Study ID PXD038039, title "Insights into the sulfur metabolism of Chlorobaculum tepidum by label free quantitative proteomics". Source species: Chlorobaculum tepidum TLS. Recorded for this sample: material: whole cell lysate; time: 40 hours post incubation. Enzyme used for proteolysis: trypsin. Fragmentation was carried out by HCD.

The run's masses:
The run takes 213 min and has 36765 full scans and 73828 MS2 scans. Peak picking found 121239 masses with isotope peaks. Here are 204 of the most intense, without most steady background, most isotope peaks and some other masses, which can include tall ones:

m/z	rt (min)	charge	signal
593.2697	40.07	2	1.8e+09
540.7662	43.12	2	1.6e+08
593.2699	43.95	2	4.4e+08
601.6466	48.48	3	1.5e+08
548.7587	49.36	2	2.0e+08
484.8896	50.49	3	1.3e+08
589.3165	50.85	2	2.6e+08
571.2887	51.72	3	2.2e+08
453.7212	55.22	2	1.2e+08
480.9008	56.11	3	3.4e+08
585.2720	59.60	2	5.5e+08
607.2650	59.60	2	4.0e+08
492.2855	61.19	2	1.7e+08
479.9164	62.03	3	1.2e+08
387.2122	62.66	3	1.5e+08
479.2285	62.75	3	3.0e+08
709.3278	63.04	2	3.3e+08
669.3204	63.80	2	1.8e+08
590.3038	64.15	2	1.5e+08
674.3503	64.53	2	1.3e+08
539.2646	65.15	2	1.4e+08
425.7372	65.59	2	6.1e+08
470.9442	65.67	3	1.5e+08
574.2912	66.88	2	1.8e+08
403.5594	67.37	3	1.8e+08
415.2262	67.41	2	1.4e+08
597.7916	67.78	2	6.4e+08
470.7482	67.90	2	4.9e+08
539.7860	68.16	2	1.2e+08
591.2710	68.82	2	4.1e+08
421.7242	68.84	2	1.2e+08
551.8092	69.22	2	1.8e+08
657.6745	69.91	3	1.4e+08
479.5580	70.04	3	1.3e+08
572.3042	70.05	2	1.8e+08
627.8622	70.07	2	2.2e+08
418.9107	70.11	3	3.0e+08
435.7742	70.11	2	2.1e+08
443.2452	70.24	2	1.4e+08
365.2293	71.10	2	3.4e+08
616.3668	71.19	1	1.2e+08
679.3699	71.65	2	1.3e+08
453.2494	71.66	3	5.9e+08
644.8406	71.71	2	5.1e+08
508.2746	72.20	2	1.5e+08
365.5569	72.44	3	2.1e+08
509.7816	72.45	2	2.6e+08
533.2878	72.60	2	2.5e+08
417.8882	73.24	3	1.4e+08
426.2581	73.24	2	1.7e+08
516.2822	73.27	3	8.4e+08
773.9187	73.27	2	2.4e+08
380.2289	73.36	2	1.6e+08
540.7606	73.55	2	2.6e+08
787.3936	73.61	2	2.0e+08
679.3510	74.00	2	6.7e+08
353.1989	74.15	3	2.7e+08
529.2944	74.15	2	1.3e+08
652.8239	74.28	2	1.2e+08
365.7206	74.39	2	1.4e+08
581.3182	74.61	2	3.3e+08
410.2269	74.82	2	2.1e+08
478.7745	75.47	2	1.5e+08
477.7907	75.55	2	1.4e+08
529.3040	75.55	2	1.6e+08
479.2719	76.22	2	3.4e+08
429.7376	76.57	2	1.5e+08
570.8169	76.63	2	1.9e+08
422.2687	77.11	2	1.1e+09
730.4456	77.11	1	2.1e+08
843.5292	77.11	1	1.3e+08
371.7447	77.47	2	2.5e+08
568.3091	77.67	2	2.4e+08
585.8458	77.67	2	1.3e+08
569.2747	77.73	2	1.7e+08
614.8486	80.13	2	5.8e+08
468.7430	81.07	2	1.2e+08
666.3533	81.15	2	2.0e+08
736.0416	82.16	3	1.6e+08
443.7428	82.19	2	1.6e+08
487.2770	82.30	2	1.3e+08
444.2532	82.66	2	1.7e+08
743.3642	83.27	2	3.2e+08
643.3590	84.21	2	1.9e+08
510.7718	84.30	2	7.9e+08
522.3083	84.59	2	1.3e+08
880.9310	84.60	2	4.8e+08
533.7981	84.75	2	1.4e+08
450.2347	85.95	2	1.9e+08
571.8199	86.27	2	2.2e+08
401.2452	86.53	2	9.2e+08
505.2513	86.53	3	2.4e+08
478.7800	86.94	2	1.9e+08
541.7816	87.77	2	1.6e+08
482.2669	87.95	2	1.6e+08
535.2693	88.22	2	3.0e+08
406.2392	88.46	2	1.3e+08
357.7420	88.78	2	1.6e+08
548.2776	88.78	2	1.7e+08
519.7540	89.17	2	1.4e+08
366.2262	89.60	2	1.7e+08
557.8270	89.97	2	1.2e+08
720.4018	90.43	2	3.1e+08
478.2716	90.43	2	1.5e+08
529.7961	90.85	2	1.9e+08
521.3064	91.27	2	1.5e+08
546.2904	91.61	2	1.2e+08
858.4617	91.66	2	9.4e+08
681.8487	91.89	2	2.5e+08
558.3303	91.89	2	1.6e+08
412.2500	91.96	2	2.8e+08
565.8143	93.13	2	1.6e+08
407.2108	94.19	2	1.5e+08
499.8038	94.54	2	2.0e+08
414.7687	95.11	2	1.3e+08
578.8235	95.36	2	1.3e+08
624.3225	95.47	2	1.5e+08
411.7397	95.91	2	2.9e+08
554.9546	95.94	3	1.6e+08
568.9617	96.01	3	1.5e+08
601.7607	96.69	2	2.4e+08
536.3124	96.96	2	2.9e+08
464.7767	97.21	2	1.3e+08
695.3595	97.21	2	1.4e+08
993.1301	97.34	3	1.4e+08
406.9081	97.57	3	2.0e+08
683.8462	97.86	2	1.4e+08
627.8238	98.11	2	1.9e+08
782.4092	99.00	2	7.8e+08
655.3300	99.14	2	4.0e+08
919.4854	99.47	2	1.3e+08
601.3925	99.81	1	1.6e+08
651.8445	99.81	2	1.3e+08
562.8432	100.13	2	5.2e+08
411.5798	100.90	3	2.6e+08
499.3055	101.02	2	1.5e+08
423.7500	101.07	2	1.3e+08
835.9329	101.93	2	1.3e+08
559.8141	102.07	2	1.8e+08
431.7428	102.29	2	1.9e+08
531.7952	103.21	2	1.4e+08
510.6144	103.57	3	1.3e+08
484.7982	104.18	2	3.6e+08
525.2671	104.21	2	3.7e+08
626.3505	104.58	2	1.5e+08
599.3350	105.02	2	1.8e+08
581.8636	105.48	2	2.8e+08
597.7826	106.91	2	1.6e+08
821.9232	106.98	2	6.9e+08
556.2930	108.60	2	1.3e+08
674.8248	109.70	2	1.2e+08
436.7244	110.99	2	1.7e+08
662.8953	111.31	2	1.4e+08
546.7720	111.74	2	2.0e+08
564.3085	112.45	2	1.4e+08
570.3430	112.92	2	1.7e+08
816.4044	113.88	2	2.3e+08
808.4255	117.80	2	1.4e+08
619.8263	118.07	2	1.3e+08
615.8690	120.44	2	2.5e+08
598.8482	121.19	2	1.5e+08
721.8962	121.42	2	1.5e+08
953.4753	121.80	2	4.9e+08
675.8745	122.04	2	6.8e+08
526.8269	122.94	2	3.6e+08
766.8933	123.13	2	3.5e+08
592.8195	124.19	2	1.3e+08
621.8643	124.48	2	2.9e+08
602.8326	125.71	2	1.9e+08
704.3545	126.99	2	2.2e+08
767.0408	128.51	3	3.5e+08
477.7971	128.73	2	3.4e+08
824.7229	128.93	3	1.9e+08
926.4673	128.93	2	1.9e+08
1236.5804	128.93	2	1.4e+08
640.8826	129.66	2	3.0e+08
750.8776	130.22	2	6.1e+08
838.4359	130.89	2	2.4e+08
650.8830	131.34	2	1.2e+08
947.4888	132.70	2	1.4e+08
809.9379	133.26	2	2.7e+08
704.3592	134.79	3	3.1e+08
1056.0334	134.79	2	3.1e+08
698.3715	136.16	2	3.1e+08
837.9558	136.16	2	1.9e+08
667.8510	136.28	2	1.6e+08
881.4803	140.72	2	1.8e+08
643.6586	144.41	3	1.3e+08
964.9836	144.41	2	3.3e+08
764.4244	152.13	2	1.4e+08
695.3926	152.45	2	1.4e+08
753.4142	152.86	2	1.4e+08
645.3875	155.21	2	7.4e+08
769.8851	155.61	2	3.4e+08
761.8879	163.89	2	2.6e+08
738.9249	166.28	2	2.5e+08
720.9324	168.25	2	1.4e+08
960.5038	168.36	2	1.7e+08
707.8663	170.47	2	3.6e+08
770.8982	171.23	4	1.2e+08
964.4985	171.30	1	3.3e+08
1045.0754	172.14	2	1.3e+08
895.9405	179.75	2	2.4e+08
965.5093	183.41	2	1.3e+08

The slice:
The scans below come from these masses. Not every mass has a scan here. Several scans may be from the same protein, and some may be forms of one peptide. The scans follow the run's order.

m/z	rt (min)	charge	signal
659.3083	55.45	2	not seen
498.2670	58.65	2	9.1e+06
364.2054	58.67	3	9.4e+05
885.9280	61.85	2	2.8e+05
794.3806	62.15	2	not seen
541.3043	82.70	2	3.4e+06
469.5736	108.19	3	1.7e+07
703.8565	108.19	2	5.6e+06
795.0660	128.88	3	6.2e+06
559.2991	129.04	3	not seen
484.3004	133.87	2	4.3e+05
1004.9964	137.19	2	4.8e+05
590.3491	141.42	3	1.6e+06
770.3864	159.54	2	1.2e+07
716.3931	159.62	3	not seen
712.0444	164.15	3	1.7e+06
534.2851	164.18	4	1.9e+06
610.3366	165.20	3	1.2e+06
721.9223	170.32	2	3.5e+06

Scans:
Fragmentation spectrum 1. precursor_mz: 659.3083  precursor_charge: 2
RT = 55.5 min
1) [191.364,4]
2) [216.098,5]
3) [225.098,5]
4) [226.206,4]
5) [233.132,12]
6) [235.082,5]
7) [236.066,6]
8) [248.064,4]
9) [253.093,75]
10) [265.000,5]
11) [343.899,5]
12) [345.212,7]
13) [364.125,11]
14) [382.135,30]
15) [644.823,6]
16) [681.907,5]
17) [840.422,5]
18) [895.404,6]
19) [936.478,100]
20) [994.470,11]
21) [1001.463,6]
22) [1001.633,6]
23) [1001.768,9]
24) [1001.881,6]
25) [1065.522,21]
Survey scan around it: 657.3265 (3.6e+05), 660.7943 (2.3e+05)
ID: DHEPYTESAIR (prob. 60%)
From: Tetraacyldisaccharide 4'-kinase (lpxK, Q8KBV6), if the peptide is right
What each peak is: {"936.478": "y8", "1065.522": "y9", "253.093": "b2", "382.135": "b3", "235.082": "b2-H2O", "364.125": "b3-H2O", "225.098": "a2"}

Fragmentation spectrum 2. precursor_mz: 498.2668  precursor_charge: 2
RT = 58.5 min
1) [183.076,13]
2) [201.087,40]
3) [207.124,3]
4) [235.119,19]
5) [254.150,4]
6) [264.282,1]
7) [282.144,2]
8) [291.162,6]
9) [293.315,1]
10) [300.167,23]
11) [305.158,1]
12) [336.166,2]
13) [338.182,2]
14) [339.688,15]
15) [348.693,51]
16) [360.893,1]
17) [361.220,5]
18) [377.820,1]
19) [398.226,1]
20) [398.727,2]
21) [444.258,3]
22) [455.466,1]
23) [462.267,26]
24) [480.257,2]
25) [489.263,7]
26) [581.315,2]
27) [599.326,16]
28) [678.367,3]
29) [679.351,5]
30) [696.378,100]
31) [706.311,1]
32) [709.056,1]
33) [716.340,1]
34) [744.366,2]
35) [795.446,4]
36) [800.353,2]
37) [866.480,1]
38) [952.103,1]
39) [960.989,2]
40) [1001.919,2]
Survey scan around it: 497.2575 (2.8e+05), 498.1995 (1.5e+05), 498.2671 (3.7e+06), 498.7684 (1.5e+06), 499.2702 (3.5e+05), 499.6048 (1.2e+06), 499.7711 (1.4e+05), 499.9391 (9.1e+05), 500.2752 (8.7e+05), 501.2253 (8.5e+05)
ID: EAVPHTSVR (prob. 99%)
From: DnaK suppressor protein, putative (CT0312, Q8KFL4)
What each peak is: {"361.220": "y3", "462.267": "y4", "599.326": "y5", "300.167": "y5(2+)", "696.378": "y6", "348.693": "y6(2+)", "795.446": "y7", "398.226": "y7(2+)", "866.480": "y8", "201.087": "b2", "444.258": "y4-H2O", "581.315": "y5-H2O", "291.162": "y5-H2O(2+)", "678.367": "y6-H2O", "679.351": "y6-NH3", "339.688": "y6-H2O(2+)", "183.076": "b2-H2O", "282.144": "b3-H2O", "489.263": "parent-H2O(2+)", "207.124": "int(PH-CO)", "235.119": "int(PH)", "336.166": "int(PHT)"}

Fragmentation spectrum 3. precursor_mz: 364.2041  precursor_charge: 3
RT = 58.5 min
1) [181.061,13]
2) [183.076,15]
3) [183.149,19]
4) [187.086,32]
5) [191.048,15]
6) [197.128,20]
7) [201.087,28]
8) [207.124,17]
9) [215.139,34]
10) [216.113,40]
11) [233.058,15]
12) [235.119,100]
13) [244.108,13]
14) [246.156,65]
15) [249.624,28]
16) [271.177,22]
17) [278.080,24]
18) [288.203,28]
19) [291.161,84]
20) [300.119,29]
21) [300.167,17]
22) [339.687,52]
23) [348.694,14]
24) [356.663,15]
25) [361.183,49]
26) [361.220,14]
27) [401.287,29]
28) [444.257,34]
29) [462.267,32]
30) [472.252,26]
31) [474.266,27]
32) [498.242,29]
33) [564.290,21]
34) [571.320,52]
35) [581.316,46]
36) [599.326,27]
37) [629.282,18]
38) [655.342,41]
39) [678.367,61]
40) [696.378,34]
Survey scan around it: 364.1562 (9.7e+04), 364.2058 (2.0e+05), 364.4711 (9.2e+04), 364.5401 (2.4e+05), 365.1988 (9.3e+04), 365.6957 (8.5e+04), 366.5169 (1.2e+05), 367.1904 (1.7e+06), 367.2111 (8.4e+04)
ID: unidentified

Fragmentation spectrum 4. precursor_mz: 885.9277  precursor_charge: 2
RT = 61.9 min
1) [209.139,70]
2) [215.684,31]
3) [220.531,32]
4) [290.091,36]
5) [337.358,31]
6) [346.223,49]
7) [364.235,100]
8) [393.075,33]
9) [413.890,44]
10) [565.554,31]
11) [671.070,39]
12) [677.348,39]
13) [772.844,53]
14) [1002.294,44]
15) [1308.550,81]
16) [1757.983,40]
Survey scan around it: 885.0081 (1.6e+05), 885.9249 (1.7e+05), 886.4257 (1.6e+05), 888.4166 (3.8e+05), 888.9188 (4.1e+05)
ID: LIHVDGSENETNESVK (prob. 90%)
From: Tetraacyldisaccharide 4'-kinase (lpxK, Q8KBV6)
What each peak is: {"677.348": "y6", "1308.550": "y12", "772.844": "y14(2+)", "364.235": "b3", "346.223": "b3-H2O"}

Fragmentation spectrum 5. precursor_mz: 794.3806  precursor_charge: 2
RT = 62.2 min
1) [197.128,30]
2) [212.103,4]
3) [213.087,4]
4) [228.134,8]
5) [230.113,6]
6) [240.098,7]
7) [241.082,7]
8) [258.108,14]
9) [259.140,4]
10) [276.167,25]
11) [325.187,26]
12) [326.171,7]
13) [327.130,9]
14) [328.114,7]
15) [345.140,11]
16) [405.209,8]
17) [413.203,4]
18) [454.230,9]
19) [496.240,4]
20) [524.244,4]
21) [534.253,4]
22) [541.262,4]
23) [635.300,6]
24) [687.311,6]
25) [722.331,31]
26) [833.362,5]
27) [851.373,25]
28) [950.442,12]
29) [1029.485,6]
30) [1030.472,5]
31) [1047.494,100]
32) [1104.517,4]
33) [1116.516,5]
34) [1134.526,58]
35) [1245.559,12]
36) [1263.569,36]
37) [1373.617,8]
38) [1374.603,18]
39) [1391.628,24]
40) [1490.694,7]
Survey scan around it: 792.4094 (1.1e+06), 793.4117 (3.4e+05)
ID: PVQESPVESTEETR (prob. 99%)
From: DnaK suppressor protein, putative (CT0312, Q8KFL4)
What each peak is: {"276.167": "y2", "405.209": "y3", "534.253": "y4", "635.300": "y5", "722.331": "y6", "851.373": "y7", "950.442": "y8", "1047.494": "y9", "1134.526": "y10", "1263.569": "y11", "1391.628": "y12", "1490.694": "y13", "197.128": "b2", "325.187": "b3", "454.230": "b4", "541.262": "b5", "259.140": "y2-NH3", "833.362": "y7-H2O", "1029.485": "y9-H2O", "1030.472": "y9-NH3", "1116.516": "y10-H2O", "1245.559": "y11-H2O", "1373.617": "y12-H2O", "1374.603": "y12-NH3", "687.311": "y12-H2O(2+)", "228.134": "int(VQ)", "230.113": "int(QE-CO)", "240.098": "int(QE-H2O)", "258.108": "int(QE)", "326.171": "int(PVE)", "327.130": "int(QES-H2O)", "345.140": "int(QES)", "413.203": "int(ESPV)"}

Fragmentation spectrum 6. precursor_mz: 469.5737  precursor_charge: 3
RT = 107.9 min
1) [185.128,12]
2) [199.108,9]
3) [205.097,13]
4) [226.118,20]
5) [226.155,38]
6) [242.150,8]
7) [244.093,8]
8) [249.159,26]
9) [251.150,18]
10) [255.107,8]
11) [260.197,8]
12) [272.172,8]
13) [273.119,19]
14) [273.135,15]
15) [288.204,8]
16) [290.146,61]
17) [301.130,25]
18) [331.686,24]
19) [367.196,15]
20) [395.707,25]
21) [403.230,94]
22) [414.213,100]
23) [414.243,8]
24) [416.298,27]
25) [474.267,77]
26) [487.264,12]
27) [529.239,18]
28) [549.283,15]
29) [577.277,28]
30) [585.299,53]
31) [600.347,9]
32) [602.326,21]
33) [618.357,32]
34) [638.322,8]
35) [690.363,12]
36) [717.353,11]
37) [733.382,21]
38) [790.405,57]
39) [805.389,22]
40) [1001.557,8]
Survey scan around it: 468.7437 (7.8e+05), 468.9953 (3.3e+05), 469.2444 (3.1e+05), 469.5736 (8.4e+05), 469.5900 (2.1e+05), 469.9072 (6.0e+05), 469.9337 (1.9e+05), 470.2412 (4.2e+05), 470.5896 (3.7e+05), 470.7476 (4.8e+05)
ID: YLHYIDQALDR (prob. 99%)
From: DnaK suppressor protein, putative (CT0312, Q8KFL4)
What each peak is: {"290.146": "y2", "403.230": "y3", "474.267": "y4", "602.326": "y5", "717.353": "y6", "414.213": "b3", "577.277": "b4", "690.363": "b5", "805.389": "b6", "273.119": "y2-NH3", "585.299": "y5-NH3", "249.159": "a2", "549.283": "a4", "185.128": "int(AL)", "244.093": "int(DQ)", "251.150": "int(LH)", "273.135": "int(HY-CO)", "301.130": "int(HY)", "529.239": "int(HYID)"}

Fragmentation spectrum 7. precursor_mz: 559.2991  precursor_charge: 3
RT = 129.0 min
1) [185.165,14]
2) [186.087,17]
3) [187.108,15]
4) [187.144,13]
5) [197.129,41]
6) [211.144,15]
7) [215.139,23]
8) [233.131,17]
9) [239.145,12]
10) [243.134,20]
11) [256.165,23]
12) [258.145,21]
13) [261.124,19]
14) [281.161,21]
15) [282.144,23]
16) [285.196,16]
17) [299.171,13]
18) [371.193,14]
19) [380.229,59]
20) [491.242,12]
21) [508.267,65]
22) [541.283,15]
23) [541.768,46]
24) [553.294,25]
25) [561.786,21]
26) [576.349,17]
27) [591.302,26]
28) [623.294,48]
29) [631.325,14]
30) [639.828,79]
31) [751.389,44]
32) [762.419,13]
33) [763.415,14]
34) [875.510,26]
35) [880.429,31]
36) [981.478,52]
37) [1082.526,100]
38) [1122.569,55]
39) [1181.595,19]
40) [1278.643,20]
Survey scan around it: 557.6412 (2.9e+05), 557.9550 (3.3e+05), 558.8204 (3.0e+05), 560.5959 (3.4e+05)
ID: QGLVPVTTEKDWFR (prob. 99%)
From: Tetraacyldisaccharide 4'-kinase (lpxK, Q8KBV6)
What each peak is: {"508.267": "y3", "623.294": "y4", "751.389": "y5", "880.429": "y6", "981.478": "y7", "491.242": "y7(2+)", "1082.526": "y8", "541.768": "y8(2+)", "1181.595": "y9", "591.302": "y9(2+)", "1278.643": "y10", "639.828": "y10(2+)", "186.087": "b2", "299.171": "b3", "281.161": "b3-H2O", "282.144": "b3-NH3", "380.229": "b4-H2O", "576.349": "b6-H2O", "553.294": "parent-H2O(3+)", "197.129": "int(VP)", "258.145": "int(EK)"}

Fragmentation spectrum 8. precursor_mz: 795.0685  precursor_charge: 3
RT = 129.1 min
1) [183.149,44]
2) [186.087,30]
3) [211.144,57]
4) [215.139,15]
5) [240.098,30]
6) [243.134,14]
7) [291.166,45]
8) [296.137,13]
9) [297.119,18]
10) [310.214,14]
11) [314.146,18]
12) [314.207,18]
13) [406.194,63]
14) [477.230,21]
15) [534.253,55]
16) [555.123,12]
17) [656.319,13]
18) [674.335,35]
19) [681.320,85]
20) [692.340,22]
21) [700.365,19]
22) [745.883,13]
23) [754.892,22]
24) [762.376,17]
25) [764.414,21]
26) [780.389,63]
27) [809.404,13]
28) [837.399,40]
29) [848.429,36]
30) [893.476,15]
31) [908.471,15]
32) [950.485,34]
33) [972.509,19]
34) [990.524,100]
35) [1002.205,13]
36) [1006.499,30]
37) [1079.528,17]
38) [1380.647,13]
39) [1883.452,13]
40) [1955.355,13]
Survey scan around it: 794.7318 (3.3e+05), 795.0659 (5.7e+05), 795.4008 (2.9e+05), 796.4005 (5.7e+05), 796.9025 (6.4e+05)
ID: not identified

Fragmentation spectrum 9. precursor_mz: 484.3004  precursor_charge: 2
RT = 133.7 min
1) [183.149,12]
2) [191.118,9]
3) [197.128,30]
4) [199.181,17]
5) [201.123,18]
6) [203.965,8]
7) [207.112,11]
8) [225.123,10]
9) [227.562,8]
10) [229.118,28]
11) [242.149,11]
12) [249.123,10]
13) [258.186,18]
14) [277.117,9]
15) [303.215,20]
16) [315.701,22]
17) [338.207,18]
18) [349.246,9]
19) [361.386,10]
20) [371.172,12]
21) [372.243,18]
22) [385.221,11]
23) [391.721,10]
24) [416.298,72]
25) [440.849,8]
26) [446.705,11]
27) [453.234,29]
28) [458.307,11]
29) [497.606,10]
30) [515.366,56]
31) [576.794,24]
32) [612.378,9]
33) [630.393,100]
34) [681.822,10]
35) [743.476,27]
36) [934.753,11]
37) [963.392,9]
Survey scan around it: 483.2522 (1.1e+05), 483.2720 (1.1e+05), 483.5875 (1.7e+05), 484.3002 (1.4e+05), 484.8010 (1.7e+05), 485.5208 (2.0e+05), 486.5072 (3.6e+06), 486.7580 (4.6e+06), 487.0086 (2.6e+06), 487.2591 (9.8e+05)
ID: [-17.0265]-QLLDVLKR (prob. 99%)
From: Tetraacyldisaccharide 4'-kinase (lpxK, Q8KBV6)
What each peak is: {"303.215": "y2", "416.298": "y3", "515.366": "y4", "258.186": "y4(2+)", "630.393": "y5", "315.701": "y5(2+)", "743.476": "y6", "372.243": "y6(2+)", "225.123": "b2", "338.207": "b3", "453.234": "b4", "612.378": "y5-H2O", "207.112": "b2-H2O", "197.128": "a2", "201.123": "int(LD-CO)", "229.118": "int(LD)"}

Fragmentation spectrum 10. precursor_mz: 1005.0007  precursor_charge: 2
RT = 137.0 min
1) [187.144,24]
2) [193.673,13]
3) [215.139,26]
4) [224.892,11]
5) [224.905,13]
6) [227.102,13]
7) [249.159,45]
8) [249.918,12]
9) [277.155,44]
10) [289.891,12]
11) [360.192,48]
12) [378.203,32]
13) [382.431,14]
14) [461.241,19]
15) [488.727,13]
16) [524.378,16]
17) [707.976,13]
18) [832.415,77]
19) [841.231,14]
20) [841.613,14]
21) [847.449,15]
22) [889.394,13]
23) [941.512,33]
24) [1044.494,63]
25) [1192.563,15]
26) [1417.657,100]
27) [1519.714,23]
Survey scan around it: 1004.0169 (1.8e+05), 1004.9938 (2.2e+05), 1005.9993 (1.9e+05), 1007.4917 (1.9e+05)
ID: YLTITPEFPDGTQELER (prob. 90%)
From: Tetraacyldisaccharide 4'-kinase (lpxK, Q8KBV6)
What each peak is: {"832.415": "y7", "1044.494": "y9", "1417.657": "y12", "277.155": "b2", "378.203": "b3", "360.192": "b3-H2O", "249.159": "a2", "187.144": "int(LT-CO)", "215.139": "int(LT)", "227.102": "int(PE)"}

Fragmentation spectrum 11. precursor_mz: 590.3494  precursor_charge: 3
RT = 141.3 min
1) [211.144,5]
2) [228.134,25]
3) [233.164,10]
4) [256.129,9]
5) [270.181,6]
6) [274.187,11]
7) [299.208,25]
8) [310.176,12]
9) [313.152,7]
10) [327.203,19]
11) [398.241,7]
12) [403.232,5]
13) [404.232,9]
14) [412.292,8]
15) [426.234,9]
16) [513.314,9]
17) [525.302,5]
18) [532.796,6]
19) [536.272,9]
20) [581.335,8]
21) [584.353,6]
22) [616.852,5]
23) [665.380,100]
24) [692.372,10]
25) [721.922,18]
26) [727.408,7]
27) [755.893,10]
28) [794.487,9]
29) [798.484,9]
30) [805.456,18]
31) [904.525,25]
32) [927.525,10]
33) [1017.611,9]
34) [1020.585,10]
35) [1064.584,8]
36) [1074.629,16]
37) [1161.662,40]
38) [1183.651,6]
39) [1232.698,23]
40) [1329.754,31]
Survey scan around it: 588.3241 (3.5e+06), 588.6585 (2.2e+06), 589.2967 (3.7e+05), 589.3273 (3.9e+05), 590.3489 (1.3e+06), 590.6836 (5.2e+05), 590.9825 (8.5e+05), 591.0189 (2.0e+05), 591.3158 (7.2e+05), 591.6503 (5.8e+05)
ID: GIGVIPASGLVLRPEYK (prob. 99%)
From: Hydrogenase expression/formation protein HypD (hypD, Q8KBJ3)
What each peak is: {"310.176": "y2", "536.272": "y4", "692.372": "y5", "805.456": "y6", "403.232": "y6(2+)", "904.525": "y7", "1017.611": "y8", "1074.629": "y9", "1161.662": "y10", "581.335": "y10(2+)", "1232.698": "y11", "616.852": "y11(2+)", "1329.754": "y12", "665.380": "y12(2+)", "721.922": "y13(2+)", "228.134": "b3", "327.203": "b4", "299.208": "a4", "211.144": "int(IP)", "256.129": "int(PAS)", "270.181": "int(IGV)", "313.152": "int(PASG)", "426.234": "int(PASGL)", "525.302": "int(PASGLV)"}
Further peaks fit a co-eluting peptide: FLPYWHETIAPQIR (3+), giving y4 513.314, y5 584.353, y7 798.484, y8 927.525, y9 1064.584

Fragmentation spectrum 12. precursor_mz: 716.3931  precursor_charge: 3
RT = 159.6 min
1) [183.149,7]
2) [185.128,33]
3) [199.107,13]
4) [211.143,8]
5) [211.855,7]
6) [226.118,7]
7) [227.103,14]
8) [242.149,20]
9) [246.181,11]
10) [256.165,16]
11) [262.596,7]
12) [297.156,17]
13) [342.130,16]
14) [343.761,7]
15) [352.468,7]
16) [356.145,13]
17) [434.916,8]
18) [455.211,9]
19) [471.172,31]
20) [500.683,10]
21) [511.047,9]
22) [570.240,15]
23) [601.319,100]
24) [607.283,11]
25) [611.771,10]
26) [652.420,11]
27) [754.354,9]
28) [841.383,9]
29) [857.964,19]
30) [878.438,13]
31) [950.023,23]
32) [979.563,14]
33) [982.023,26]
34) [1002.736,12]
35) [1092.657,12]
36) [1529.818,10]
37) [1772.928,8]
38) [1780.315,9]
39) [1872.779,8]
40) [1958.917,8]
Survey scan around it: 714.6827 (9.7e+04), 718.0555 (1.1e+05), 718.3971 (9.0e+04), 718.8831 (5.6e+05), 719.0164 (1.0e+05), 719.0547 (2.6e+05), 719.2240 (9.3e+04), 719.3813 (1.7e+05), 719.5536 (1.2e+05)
ID: ALAIAARPNTILTSFGDM[+15.9949]LR (prob. 90%)
From: Hydrogenase expression/formation protein HypD (hypD, Q8KBJ3)
What each peak is: {"607.283": "y5", "754.354": "y6", "841.383": "y7", "982.023": "y18(2+)", "185.128": "b2", "256.165": "b3", "979.563": "b10", "1092.657": "b11", "878.438": "y8-CH4SO", "950.023": "y18-CH4SO(2+)"}

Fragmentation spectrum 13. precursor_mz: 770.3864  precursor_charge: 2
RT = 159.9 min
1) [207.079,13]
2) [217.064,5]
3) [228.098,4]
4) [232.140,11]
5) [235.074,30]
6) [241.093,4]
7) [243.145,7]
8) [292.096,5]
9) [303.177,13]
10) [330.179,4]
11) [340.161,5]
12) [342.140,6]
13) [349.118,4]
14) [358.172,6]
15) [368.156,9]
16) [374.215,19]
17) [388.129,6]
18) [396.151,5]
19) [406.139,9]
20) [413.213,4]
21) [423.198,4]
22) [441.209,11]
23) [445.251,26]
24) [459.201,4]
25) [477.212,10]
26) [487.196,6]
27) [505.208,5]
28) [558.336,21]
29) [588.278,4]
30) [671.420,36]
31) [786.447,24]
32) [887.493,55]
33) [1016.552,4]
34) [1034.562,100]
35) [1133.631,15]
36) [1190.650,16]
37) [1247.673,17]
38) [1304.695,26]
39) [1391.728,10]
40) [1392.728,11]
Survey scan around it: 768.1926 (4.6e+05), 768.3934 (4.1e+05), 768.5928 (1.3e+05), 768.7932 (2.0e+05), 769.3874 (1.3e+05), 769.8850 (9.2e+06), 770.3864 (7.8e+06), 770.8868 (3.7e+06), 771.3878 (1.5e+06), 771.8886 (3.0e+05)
ID: unknown
Seems to contain ions of: M[+15.9949]SGGGVFTDILAAAGR (2+), giving y2 232.140, b2 235.074, b3 292.096, y3 303.177, b4 349.118, y4 374.215, b5 406.139, y5 445.251, b6 505.208, y6 558.336, y7 671.420, y8 786.447, y9 887.493, y10 1034.562, y11 1133.631, y12 1190.650, y13 1247.673, y14 1304.695, y15 1391.728

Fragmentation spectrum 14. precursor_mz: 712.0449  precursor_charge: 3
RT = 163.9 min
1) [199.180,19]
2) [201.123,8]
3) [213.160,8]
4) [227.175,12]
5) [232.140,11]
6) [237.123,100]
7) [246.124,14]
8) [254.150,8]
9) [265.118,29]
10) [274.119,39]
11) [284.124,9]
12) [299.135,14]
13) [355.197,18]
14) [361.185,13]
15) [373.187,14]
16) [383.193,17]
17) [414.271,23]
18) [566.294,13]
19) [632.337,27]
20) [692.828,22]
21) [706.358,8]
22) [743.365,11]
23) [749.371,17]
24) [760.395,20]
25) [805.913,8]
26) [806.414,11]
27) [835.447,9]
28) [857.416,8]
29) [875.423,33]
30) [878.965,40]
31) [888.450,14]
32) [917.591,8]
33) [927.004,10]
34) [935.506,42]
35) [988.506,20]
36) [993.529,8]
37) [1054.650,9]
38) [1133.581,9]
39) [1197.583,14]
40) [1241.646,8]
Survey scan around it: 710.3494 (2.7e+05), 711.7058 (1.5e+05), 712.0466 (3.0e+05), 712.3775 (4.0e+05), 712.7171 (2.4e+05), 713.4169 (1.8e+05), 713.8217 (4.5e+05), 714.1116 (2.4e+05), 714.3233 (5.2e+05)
ID: TYLSDEELEHFRQLLLK (prob. 90%)
From: DnaK suppressor protein, putative (CT0312, Q8KFL4)
What each peak is: {"917.591": "y7", "1054.650": "y8", "835.447": "y13(2+)", "878.965": "y14(2+)", "935.506": "y15(2+)", "265.118": "b2", "237.123": "a2"}

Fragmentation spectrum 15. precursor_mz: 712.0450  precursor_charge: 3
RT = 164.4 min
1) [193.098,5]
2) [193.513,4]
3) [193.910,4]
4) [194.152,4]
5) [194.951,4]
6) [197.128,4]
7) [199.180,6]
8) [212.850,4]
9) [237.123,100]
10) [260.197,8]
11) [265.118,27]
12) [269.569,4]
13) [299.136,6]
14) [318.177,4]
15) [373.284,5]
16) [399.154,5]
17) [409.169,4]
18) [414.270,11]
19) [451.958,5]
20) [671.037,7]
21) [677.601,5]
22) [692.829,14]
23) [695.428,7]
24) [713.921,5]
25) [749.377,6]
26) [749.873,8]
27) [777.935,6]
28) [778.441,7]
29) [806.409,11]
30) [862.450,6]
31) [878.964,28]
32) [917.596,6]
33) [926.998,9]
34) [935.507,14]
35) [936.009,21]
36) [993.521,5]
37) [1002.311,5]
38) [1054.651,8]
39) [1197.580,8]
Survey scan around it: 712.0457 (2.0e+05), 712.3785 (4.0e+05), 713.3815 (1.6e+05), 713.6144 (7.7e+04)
The same precursor as scan 14. Shared peaks include that scan's b2, y7, y8, y14(2+) and y15(2+).
ID: TYLSDEELEHFRQLLLK (prob. 90%)
From: DnaK suppressor protein, putative (CT0312, Q8KFL4)
What each peak is: {"260.197": "y2", "373.284": "y3", "917.596": "y7", "1054.651": "y8", "777.935": "y12(2+)", "878.964": "y14(2+)", "935.507": "y15(2+)", "265.118": "b2", "926.998": "y15-NH3(2+)", "237.123": "a2", "778.441": "y12(2+)+i", "936.009": "y15(2+)+i"}

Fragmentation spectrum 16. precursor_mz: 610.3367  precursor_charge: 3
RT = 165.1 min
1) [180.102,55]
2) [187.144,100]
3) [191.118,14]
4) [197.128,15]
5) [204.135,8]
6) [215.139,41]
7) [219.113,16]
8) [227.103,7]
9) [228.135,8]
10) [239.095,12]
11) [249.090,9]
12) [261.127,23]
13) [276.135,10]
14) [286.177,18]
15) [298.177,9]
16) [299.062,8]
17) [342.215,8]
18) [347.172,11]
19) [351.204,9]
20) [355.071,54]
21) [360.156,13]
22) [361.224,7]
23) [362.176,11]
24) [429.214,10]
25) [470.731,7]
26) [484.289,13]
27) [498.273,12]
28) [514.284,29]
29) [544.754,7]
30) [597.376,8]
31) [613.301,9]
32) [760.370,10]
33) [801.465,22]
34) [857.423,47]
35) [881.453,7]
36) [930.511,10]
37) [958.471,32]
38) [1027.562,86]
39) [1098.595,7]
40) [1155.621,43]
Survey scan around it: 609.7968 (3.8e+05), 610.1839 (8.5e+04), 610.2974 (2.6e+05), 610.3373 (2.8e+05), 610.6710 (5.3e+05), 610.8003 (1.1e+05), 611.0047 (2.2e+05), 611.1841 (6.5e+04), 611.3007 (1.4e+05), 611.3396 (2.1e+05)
ID: TLAFAGIGAPEGFLHSLK (prob. 99%)
From: Tetraacyldisaccharide 4'-kinase (lpxK, Q8KBV6)
What each peak is: {"484.289": "y4", "597.376": "y5", "801.465": "y7", "930.511": "y8", "1027.562": "y9", "514.284": "y9(2+)", "1098.595": "y10", "1155.621": "y11", "215.139": "b2", "286.177": "b3", "197.128": "b2-H2O", "187.144": "a2", "191.118": "int(AF-CO)", "219.113": "int(AF)", "227.103": "int(PE)", "228.135": "int(GIG)", "276.135": "int(FAG)", "347.172": "int(AFAG)"}
Further peaks fit a co-eluting peptide: IM[+15.9949]TPFDFFGK (2+), giving y2 204.135, b2 261.127, y3 351.204, b3 362.176, y4 498.273, y5 613.301, y6 760.370, y7 857.423, y8 958.471

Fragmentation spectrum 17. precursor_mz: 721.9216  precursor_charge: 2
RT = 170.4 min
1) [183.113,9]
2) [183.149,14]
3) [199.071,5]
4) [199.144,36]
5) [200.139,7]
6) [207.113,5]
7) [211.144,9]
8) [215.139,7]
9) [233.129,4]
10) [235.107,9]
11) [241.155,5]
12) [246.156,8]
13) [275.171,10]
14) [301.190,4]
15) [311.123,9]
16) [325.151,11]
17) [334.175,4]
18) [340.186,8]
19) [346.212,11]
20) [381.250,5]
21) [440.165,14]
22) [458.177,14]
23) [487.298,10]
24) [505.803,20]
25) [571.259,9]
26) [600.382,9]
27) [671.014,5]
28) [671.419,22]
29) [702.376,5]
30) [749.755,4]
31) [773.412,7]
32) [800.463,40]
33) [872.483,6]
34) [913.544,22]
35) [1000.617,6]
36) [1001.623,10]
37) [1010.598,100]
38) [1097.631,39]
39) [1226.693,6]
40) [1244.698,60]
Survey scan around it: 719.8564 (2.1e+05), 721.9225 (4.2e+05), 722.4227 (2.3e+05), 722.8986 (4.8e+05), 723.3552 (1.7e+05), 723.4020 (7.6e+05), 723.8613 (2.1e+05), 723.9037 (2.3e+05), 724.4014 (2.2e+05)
ID: VVFSPLEALQIAR (prob. 99%)
From: Hydrogenase expression/formation protein HypD (hypD, Q8KBJ3)
What each peak is: {"246.156": "y2", "487.298": "y4", "600.382": "y5", "671.419": "y6", "800.463": "y7", "913.544": "y8", "1010.598": "y9", "505.803": "y9(2+)", "1097.631": "y10", "1244.698": "y11", "199.144": "b2", "346.212": "b3", "1226.693": "y11-H2O", "183.149": "int(PL-CO)", "207.113": "int(FS-CO)", "211.144": "int(PL)", "235.107": "int(FS)", "334.175": "int(VFS)", "340.186": "int(PLE)"}

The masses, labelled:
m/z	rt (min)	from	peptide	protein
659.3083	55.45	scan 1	DHEPYTESAIR (uncertain)	lpxK, if the peptide is right
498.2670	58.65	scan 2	EAVPHTSVR	DnaK suppressor protein, putative (Q8KFL4)
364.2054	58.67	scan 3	unassigned	-
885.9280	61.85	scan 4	LIHVDGSENETNESVK	lpxK
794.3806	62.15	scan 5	PVQESPVESTEETR	DnaK suppressor protein, putative (Q8KFL4)
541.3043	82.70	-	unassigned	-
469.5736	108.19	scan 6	YLHYIDQALDR	DnaK suppressor protein, putative (Q8KFL4)
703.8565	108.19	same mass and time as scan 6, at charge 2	YLHYIDQALDR	DnaK suppressor protein, putative (Q8KFL4)
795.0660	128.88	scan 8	unassigned	-
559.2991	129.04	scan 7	QGLVPVTTEKDWFR	lpxK
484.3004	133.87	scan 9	[-17.0265]-QLLDVLKR	lpxK
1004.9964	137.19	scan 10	YLTITPEFPDGTQELER	lpxK
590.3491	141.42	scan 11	GIGVIPASGLVLRPEYK	hypD
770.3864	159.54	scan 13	unassigned	-
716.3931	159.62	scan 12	ALAIAARPNTILTSFGDM[+15.9949]LR	hypD
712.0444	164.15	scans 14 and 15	TYLSDEELEHFRQLLLK	DnaK suppressor protein, putative (Q8KFL4)
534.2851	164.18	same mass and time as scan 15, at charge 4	TYLSDEELEHFRQLLLK	DnaK suppressor protein, putative (Q8KFL4)
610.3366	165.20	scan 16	TLAFAGIGAPEGFLHSLK	lpxK
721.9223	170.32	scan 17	VVFSPLEALQIAR	hypD

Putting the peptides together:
- Scans 2, 5, 6, 14 and 15: 4 peptides of DnaK suppressor protein, putative (CT0312, Q8KFL4). These scans cover residues 10-23, 27-43, 99-109 and 131-139 of its 147 residues.
- Scans 4, 7, 9, 10 and 16: 5 peptides of Tetraacyldisaccharide 4'-kinase (lpxK, Q8KBV6). These scans cover residues 229-262, 295-308 and 326-350 of its 350 residues. Scan 1 may belong here too.
- Scans 11, 12 and 17: 3 peptides of Hydrogenase expression/formation protein HypD (hypD, Q8KBJ3). These scans cover residues 75-94, 114-126 and 276-292 of its 364 residues.